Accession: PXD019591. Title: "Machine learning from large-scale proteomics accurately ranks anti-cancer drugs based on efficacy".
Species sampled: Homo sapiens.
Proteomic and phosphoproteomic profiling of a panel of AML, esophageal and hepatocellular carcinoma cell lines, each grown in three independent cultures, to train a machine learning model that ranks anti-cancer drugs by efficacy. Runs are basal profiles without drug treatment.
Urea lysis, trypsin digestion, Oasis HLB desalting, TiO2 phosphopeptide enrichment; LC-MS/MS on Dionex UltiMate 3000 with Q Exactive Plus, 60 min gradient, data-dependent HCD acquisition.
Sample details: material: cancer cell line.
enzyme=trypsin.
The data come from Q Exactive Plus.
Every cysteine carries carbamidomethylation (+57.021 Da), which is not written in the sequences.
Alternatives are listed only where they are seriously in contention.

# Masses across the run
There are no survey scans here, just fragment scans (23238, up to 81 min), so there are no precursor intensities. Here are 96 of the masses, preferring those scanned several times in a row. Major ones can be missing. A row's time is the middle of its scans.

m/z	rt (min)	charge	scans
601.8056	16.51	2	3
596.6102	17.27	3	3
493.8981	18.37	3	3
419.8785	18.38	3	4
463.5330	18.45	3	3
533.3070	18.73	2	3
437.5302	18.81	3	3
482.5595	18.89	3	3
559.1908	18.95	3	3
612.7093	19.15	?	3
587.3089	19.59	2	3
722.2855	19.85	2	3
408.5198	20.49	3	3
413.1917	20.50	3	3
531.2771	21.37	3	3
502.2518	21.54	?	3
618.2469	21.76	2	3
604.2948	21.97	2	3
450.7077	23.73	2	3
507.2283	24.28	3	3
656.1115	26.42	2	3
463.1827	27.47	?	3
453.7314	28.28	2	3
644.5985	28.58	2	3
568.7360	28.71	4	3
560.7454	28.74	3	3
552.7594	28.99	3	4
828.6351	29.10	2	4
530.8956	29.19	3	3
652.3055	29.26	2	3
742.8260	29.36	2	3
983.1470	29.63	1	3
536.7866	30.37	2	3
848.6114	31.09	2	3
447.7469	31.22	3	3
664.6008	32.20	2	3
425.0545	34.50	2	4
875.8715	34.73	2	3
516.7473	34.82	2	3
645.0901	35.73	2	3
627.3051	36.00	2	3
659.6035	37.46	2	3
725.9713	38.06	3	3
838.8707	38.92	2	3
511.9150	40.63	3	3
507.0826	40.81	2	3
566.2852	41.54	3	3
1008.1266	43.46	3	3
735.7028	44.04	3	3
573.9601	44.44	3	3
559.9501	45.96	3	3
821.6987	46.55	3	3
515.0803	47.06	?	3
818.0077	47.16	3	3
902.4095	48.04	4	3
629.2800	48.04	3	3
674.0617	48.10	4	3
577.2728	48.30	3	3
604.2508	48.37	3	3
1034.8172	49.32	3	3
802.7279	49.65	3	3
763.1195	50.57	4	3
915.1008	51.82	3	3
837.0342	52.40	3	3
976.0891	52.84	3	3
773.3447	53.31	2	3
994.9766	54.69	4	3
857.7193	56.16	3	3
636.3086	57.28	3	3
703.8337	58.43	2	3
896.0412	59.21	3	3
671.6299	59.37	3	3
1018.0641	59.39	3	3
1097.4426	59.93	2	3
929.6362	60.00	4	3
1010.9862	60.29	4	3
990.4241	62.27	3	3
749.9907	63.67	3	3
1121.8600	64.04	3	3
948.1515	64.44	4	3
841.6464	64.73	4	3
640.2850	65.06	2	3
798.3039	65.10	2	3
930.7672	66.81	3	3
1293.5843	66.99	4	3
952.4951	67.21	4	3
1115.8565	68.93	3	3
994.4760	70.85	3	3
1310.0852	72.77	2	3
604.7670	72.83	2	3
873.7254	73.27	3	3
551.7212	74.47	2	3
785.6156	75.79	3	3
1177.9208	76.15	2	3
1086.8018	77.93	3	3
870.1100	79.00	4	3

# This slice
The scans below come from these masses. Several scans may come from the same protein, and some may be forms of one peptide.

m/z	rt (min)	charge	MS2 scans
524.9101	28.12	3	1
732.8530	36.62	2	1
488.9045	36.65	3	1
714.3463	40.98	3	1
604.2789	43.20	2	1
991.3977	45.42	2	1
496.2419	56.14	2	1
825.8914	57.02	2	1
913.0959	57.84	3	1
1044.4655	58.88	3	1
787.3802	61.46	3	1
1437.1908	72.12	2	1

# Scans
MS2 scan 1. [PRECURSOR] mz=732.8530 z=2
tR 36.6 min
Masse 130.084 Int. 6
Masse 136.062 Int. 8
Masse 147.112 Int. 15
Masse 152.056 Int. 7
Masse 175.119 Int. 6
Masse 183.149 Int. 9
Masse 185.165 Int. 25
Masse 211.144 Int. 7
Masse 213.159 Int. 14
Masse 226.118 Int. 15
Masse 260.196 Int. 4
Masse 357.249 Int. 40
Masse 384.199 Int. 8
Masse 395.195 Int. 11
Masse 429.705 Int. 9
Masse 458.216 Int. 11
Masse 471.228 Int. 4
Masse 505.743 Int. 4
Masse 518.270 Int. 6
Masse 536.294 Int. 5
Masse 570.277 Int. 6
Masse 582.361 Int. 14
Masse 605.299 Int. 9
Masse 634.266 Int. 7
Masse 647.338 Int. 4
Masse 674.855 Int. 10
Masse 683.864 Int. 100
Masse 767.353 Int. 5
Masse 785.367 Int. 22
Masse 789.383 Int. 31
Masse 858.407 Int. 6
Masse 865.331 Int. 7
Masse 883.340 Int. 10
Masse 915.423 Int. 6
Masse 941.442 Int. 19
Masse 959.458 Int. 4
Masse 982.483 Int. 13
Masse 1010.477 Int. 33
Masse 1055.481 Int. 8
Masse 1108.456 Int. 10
Sequences that fit: {"TRGS[Phospho]WSQPQPLK": "moderate, 80%", "T[Phospho]RGSWSQPQPLK": "very weak, 15%"}
Positional isomers that this scan does not fully resolve.
From: RAS protein activator like-3 (RASAL3, Q86YV0)
Fragment ions (first sequence):
147.112	y1 +K
260.196	y2 +L
357.249	y3 +P
582.361	y5 +PQ
883.340	b7
1108.456	b9 +PQ
130.084	y1-17
384.199	b4-98
570.277	b5-98
785.367	b7-98
865.331	b7-18
1010.477	b9-98
505.743	b9-98(2+)
683.864	precursor-98(2+)
183.149	int(PL-28)
211.144	int(PL)
226.118	int(QP)

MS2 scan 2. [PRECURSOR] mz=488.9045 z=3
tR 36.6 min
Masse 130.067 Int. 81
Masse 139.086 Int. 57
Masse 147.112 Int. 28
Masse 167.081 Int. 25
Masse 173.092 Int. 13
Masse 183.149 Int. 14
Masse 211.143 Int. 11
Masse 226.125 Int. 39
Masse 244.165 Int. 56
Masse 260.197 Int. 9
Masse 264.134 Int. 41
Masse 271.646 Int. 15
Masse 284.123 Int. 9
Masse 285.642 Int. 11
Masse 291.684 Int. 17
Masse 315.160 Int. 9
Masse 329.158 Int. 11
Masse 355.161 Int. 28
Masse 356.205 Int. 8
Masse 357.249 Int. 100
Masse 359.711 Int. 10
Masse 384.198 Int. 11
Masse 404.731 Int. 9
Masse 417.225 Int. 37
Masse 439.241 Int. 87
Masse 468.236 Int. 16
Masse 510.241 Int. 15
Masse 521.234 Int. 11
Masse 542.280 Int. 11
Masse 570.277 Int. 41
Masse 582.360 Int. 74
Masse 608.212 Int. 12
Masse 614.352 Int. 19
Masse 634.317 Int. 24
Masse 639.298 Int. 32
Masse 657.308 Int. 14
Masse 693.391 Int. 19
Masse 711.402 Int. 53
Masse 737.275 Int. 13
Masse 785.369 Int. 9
Sequences that fit: {"TRGS[Phospho]WSQPQPLK": "moderate, 70%", "T[Phospho]RGSWSQPQPLK": "very weak, 25%"}
Positional isomers that this scan does not fully resolve.
From: RAS protein activator like-3 (RASAL3, Q86YV0)
Fragment ions (first sequence):
147.112	y1 +K
260.197	y2 +L
357.249	y3 +P
582.360	y5 +PQ
291.684	y5(2+)
693.391	y6-17
384.198	b4-98
570.277	b5-98
285.642	b5-98(2+)
657.308	b6-98
737.275	b6-18
329.158	b6-98(2+)
785.369	b7-98

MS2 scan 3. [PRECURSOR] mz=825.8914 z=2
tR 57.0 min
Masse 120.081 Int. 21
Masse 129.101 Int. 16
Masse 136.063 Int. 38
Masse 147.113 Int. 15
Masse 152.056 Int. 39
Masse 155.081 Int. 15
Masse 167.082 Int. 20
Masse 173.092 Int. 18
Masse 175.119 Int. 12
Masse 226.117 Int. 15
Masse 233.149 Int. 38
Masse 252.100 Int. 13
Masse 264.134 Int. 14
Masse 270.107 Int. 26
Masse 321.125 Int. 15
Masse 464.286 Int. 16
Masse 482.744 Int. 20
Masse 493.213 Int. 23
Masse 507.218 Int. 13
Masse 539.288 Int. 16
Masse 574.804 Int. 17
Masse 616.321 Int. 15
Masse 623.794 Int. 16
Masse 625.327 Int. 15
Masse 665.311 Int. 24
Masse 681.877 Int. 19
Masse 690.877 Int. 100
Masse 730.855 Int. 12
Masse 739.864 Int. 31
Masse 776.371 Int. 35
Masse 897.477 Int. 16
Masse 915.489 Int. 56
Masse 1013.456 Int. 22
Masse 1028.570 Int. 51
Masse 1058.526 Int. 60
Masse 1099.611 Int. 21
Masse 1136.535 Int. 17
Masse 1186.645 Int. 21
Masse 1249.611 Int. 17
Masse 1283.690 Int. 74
Sequences that fit: {"DGPPSALGSRES[Phospho]LATL": "weak, 60%", "DGPPSALGS[Phospho]RESLATL": "very weak, 35%"}
Positional isomers that this scan does not fully resolve.
From: RAS protein activator like-3 (RASAL3, Q86YV0)
Fragment ions (first sequence):
233.149	y2 +TL
1013.456	y9
739.864	y14(2+)
270.107	b3 +DGP
915.489	y9-98
1028.570	y10-98
1099.611	y11-98
1186.645	y12-98
1283.690	y13-98
690.877	y14-98(2+)
730.855	y14-18(2+)
252.100	b3-18
507.218	b6-18
1136.535	b12-98
1249.611	b13-98
155.081	int(GP)
173.092	int(AT)

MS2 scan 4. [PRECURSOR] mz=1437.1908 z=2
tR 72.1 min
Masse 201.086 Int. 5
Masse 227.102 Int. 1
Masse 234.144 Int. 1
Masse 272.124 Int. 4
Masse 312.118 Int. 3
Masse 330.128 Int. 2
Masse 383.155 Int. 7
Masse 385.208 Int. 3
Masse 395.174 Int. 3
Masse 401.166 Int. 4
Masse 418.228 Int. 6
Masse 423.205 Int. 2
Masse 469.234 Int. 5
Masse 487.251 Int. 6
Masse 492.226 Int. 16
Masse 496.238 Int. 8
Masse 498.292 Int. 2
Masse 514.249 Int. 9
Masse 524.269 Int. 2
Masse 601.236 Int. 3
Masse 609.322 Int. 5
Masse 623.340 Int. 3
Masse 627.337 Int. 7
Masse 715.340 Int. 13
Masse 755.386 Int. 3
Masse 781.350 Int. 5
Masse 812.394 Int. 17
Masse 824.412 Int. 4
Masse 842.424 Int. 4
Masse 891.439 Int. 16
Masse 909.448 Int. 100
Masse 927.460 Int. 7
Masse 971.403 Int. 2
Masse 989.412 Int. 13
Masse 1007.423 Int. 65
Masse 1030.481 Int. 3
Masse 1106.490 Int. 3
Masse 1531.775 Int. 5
Sequences that fit: {"EAEALLQSMGLTPESPIVPPPMS[Phospho]PSSK": "very strong, 98%"}
From: Isoform 2B of Cytoplasmic dynein 1 intermediate chain 2 (DYNC1I2, Q13409-2)
Fragment ions:
234.144	y2 +SK
418.228	y4 +PS
1007.423	y9
1106.490	y10 +V
201.086	b2 +EA
330.128	b3 +E
401.166	b4 +A
514.249	b5 +L
627.337	b6 +L
755.386	b7 +Q
842.424	b8 +S
1030.481	b10 +MG
487.251	y5-98
715.340	y7-98
812.394	y8-98
909.448	y9-98
989.412	y9-18
1531.775	y15-98
312.118	b3-18
383.155	b4-18
496.238	b5-18
609.322	b6-18
824.412	b8-18
227.102	int(PE)
272.124	int(AEA)
385.208	int(AEAL)
423.205	int(PPPM)
524.269	int(PESPI)
623.340	int(PESPIV)

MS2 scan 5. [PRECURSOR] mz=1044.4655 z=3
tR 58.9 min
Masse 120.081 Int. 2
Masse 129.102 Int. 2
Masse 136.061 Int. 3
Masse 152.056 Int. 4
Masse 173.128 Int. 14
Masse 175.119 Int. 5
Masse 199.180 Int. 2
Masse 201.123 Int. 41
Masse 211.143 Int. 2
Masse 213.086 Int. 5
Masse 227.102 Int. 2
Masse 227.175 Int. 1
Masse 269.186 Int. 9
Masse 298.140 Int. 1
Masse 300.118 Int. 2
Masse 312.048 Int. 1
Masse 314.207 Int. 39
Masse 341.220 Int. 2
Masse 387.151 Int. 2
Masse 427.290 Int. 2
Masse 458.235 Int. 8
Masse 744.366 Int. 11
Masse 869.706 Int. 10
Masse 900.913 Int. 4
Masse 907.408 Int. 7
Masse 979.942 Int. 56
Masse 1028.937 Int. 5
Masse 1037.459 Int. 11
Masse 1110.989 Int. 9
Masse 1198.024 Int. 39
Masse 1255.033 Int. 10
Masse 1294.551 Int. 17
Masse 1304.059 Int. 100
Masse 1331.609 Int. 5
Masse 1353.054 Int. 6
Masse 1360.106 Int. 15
Sequences that fit: {"SLILPDSSFDGTES[Phospho]DRPEGAEYINPGER": "moderate, 80%", "SLILPDSSFDGT[Phospho]ESDRPEGAEYINPGER": "very weak, 10%"}
Positional isomers that this scan does not fully resolve.
From: Lysosomal-trafficking regulator (LYST, Q99698)
Fragment ions (first sequence):
175.119	y1 +R
458.235	y4 +PGE
1331.609	y12
744.366	y13(2+) +R
1028.937	y18(2+)
1353.054	y24(2+)
201.123	b2 +SL
314.207	b3 +I
427.290	b4 +L
900.913	y16-98(2+)
979.942	y18-98(2+)
1037.459	y19-98(2+)
1110.989	y20-98(2+)
1198.024	y22-98(2+)
1304.059	y24-98(2+)
173.128	a2
199.180	int(LI-28)
211.143	int(LP)
213.086	int(PD)
227.102	int(PE)
227.175	int(LI)
300.118	int(PDS)
387.151	int(PDSS)
120.081	imm. F

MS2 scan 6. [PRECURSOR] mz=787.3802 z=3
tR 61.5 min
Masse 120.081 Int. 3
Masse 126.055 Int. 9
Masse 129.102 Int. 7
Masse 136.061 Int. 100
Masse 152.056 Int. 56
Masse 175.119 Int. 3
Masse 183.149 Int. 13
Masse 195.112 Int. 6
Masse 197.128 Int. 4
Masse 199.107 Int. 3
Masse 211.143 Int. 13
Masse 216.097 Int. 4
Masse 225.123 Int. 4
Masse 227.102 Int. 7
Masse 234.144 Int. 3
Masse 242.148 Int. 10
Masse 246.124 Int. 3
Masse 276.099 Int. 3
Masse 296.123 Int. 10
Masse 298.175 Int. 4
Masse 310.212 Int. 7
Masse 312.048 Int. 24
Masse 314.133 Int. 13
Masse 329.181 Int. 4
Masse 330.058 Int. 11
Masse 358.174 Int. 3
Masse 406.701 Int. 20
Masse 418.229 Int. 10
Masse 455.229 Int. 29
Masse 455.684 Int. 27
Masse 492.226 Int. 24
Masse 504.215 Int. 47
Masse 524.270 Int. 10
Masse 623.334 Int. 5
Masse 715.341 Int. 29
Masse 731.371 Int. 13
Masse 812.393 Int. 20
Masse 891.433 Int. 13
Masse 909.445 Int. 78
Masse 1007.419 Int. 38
Against scan 4, the neutral mass is about 513.25 Da lighter. The peaks in common include scan 4's y2, y4 and y9. Shifted by that mass: that scan's b8 to 329.181 (b3 here).
Sequences that fit: {"LQSMGLTPESPIVPPPMS[Phospho]PSSK": "strong, 90%"}
From: Isoform 2B of Cytoplasmic dynein 1 intermediate chain 2 (DYNC1I2, Q13409-2)
Fragment ions:
234.144	y2 +SK
418.229	y4 +PS
455.684	y8(2+)
1007.419	y9 +P
504.215	y9(2+)
242.148	b2 +LQ
329.181	b3 +S
731.371	b7
129.102	y1-18
715.341	y7-98
358.174	y7-98(2+)
812.393	y8-98
406.701	y8-98(2+)
909.445	y9-98
455.229	y9-98(2+)
225.123	b2-17
183.149	int(PI-28)
195.112	int(PP)
197.128	int(VP)
199.107	int(TP)
211.143	int(PI)
216.097	int(QS)
227.102	int(PE)
276.099	int(SMG)
296.123	int(PES-18)
298.175	int(SPI)
310.212	int(PIV)
314.133	int(PES)
524.270	int(PESPI)
623.334	int(PESPIV)

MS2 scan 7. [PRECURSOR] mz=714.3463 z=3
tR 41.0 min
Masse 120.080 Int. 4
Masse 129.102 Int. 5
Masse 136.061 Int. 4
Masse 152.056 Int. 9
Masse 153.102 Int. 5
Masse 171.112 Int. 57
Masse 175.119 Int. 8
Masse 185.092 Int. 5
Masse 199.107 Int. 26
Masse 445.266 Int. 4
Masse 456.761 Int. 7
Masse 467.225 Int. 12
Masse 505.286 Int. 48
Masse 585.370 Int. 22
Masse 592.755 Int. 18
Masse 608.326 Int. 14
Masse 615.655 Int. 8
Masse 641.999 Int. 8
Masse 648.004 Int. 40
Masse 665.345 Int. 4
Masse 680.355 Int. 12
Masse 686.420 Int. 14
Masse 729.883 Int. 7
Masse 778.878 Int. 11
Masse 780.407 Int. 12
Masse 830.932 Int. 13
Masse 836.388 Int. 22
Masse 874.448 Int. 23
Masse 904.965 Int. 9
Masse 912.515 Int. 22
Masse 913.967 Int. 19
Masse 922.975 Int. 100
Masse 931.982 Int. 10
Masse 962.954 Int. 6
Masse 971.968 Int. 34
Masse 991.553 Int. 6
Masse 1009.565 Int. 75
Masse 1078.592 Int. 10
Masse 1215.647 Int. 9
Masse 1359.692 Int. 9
Sequences that fit: {"TPPSTTVGSHS[Phospho]PPETPVLTR": "very strong, 99%"}
From: MYND-type zinc finger-containing chromatin reader ZMYND8 (ZMYND8, Q9ULU4)
Fragment ions:
175.119	y1 +R
585.370	y5
686.420	y6 +T
912.515	y8 +PE
456.761	y8(2+)
1009.565	y9 +P
505.286	y9(2+)
778.878	y14(2+)
971.968	y18(2+)
199.107	b2 +TP
991.553	y9-18
1078.592	y10-98
1215.647	y11-98
608.326	y11-98(2+)
1359.692	y13-98
680.355	y13-98(2+)
729.883	y14-98(2+)
780.407	y15-98(2+)
830.932	y16-98(2+)
874.448	y17-98(2+)
922.975	y18-98(2+)
962.954	y18-18(2+)
171.112	a2
185.092	int(PS)

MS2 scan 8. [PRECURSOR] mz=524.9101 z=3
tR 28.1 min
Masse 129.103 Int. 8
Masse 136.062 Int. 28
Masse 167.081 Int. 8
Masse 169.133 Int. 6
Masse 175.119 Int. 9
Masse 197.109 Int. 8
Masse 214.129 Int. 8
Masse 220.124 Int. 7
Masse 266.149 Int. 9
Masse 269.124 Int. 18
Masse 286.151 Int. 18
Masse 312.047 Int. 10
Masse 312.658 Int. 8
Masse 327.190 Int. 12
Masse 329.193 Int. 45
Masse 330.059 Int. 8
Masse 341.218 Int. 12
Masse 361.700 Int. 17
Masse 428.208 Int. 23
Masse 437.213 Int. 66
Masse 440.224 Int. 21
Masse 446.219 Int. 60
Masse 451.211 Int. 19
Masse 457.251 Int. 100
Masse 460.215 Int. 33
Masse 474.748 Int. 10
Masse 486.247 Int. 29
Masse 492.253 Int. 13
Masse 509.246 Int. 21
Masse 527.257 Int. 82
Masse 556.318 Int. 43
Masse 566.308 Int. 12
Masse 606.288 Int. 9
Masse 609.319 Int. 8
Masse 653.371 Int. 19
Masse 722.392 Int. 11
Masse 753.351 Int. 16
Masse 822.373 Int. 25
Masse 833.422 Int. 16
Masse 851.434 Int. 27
Sequences that fit: {"ERPSGPES[Phospho]PVQGPR": "very strong, 99%"}
From: Histone-lysine N-methyltransferase 2B (KMT2B, Q9UMN6)
Fragment ions:
175.119	y1 +R
329.193	y3 +GP
457.251	y4 +Q
556.318	y5 +V
653.371	y6 +P
327.190	y6(2+)
286.151	b2 +ER
527.257	b5 +PSG
312.658	b6(2+) +P
753.351	b7 +E
440.224	y4-17
722.392	y7-98
361.700	y7-98(2+)
851.434	y8-98
474.748	y9-98(2+)
269.124	b2-17
509.246	b5-18
822.373	b8-98
460.215	b9-98(2+)
492.253	precursor-98(3+)

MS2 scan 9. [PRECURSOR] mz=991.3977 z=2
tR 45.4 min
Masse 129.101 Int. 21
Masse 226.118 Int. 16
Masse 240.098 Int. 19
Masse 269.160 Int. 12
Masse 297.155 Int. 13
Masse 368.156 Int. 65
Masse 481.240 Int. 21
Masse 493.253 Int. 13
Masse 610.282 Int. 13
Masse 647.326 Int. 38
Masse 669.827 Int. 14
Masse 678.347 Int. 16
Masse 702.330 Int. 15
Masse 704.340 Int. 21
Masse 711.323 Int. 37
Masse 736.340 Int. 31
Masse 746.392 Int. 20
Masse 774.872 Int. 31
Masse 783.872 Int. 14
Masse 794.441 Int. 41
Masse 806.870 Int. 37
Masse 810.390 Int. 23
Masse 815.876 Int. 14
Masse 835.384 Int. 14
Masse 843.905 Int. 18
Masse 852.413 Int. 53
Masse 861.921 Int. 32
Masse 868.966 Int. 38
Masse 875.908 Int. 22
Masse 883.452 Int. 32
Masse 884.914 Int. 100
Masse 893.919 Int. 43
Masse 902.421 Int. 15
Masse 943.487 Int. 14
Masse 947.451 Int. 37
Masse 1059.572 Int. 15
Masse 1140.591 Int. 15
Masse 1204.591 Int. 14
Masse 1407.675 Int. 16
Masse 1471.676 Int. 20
Sequences that fit: {"VGS[Phospho]ASS[Phospho]EGSIHVAM[Oxidation]GNFR": "weak, 40%", "VGSAS[Phospho]S[Phospho]EGSIHVAM[Oxidation]GNFR": "very weak, 25%", "VGS[Phospho]AS[Phospho]SEGSIHVAM[Oxidation]GNFR": "very weak, 20%", "anything else": "very weak, 15%"}
Positional isomers that this scan does not fully resolve.
From: RAS protein activator like-3 (RASAL3, Q86YV0)
Fragment ions (first sequence):
493.253	y4
711.323	y6 +AM[Oxidation]
810.390	y7 +V
947.451	y8 +H
1204.591	y11 +GSI
647.326	y6-64
746.392	y7-64
883.452	y8-64
1140.591	y11-64
226.118	b3-98
297.155	b4-98
129.101	a2

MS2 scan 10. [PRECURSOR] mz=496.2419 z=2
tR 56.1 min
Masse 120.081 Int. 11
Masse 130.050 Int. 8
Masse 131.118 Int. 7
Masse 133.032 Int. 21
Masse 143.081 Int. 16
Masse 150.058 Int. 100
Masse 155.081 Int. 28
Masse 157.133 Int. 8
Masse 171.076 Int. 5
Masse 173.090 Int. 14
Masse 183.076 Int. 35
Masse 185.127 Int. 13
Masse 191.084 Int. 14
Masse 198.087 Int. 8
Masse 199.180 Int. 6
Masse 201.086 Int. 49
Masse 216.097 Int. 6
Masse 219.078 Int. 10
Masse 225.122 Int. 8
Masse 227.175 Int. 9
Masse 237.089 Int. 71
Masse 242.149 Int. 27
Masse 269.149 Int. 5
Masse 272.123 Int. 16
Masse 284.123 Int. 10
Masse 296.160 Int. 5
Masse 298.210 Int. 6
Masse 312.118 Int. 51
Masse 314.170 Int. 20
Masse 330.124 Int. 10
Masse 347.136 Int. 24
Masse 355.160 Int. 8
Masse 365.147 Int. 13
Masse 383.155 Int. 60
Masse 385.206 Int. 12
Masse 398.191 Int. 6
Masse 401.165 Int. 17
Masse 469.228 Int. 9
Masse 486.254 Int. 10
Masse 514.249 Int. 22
Against scan 4, this peptide measures about 1881.90 Da lighter. Shared peaks include that scan's b2, b4 and b5.
Sequences that fit: {"EAEALLQSM": "very strong, 99%"}
From: Isoform 2B of Cytoplasmic dynein 1 intermediate chain 2 (DYNC1I2, Q13409-2) (or a close relative)
Fragment ions:
150.058	y1 +M
237.089	y2 +S
365.147	y3 +Q
201.086	b2 +EA
401.165	b4 +EA
514.249	b5 +L
219.078	y2-18
347.136	y3-18
183.076	b2-18
312.118	b3-18
383.155	b4-18
173.090	a2
486.254	a5
157.133	int(AL-28)
185.127	int(AL)
198.087	int(QS-18)
199.180	int(LL-28)
216.097	int(QS)
227.175	int(LL)
242.149	int(LQ)
272.123	int(AEA)
296.160	int(EAL-18)
298.210	int(ALL)
314.170	int(EAL)
385.206	int(AEAL)

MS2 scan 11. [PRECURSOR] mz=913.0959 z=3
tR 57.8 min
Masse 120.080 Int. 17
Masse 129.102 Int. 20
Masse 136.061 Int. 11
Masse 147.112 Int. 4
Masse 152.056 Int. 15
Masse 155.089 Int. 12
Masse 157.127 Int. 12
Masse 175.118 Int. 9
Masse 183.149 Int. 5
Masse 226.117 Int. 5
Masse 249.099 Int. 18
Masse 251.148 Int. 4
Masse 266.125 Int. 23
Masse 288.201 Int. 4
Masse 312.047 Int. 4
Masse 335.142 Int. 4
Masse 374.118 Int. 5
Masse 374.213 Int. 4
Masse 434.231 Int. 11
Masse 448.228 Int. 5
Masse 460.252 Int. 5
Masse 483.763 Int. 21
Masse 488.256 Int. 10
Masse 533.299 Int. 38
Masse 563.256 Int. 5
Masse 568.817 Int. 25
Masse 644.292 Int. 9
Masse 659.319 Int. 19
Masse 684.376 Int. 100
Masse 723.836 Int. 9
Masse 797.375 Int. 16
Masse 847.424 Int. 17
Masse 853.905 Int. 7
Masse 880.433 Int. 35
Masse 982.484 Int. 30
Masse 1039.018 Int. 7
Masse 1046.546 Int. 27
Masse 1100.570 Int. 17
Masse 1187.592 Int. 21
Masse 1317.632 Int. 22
Sequences that fit: {"HQS[Phospho]LDLGSLLFEGCSNSKPVNAAGR": "very strong, 99%"}
From: Tyrosine-protein phosphatase non-receptor type 22 (PTPN22, Q9Y2R2)
Fragment ions:
175.118	y1 +R
374.213	y4 +AAG
488.256	y5 +N
684.376	y7 +PV
1100.570	y11
1317.632	y13 +GC
659.319	y13(2+)
723.836	y14(2+) +E
797.375	y15(2+) +F
853.905	y16(2+) +L
982.484	y19(2+) +GSL
1039.018	y20(2+) +L
266.125	b2 +HQ
1187.592	y23-98(2+)
249.099	b2-17
335.142	b3-98
448.228	b4-98
563.256	b5-98
1046.546	b10-98
880.433	precursor-98(3+)
120.080	imm. F

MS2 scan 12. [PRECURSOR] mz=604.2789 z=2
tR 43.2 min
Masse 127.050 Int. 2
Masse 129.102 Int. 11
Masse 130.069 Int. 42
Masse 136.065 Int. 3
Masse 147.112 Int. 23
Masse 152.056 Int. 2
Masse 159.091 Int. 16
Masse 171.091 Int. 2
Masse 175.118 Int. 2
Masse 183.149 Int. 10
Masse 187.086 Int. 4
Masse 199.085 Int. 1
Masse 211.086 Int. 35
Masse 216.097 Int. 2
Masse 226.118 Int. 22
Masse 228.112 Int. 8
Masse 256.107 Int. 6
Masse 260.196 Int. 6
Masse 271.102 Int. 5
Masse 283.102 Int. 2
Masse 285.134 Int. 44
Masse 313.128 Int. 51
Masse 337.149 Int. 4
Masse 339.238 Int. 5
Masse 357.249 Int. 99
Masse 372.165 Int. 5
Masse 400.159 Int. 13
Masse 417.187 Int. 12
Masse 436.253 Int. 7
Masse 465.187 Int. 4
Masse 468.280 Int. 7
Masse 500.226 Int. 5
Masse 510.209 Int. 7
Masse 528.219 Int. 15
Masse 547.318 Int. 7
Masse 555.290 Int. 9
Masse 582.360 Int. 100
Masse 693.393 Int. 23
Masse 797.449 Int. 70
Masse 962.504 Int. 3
Sequences that fit: {"GS[Phospho]WSQPQPLK": "very strong, 99%"}
From: RAS protein activator like-3 (RASAL3, Q86YV0)
Fragment ions:
147.112	y1 +K
260.196	y2 +L
357.249	y3 +P
582.360	y5 +PQ
797.449	y7 +SQ
129.102	y1-18
339.238	y3-18
468.280	y4-17
693.393	y6-17
127.050	b2-98
313.128	b3-98
400.159	b4-98
528.219	b5-98
555.290	precursor-98(2+)
216.097	int(SQ)
226.118	int(QP)
436.253	int(PQPL)
159.091	imm. W

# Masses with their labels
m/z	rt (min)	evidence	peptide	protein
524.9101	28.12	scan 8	ERPSGPES[Phospho]PVQGPR	KMT2B
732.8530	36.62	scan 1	TRGS[Phospho]WSQPQPLK (site uncertain)	RASAL3
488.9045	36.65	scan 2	TRGS[Phospho]WSQPQPLK (site uncertain)	RASAL3
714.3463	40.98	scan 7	TPPSTTVGSHS[Phospho]PPETPVLTR	ZMYND8
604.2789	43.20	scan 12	GS[Phospho]WSQPQPLK	RASAL3
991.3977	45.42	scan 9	VGS[Phospho]ASS[Phospho]EGSIHVAM[Oxidation]GNFR (site uncertain)	RASAL3
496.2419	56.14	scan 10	EAEALLQSM	DYNC1I2 (or a close relative)
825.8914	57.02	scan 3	DGPPSALGSRES[Phospho]LATL (site uncertain)	RASAL3
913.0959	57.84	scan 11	HQS[Phospho]LDLGSLLFEGCSNSKPVNAAGR	PTPN22
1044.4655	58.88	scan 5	SLILPDSSFDGTES[Phospho]DRPEGAEYINPGER (site uncertain)	LYST
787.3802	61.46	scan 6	LQSMGLTPESPIVPPPMS[Phospho]PSSK	DYNC1I2
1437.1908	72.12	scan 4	EAEALLQSMGLTPESPIVPPPMS[Phospho]PSSK	DYNC1I2

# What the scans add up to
- Scans 1, 2, 3, 9 and 12: 4 peptides of RAS protein activator like-3 (RASAL3, Q86YV0). These scans cover residues 162-179, 220-235 and 991-1002 of its 1011 residues.
- Scans 4, 6 and 10: 3 peptides of Isoform 2B of Cytoplasmic dynein 1 intermediate chain 2 (DYNC1I2, Q13409-2). These scans cover residues 59-85 of its 632 residues. 1 of the peptides could also come from a close relative.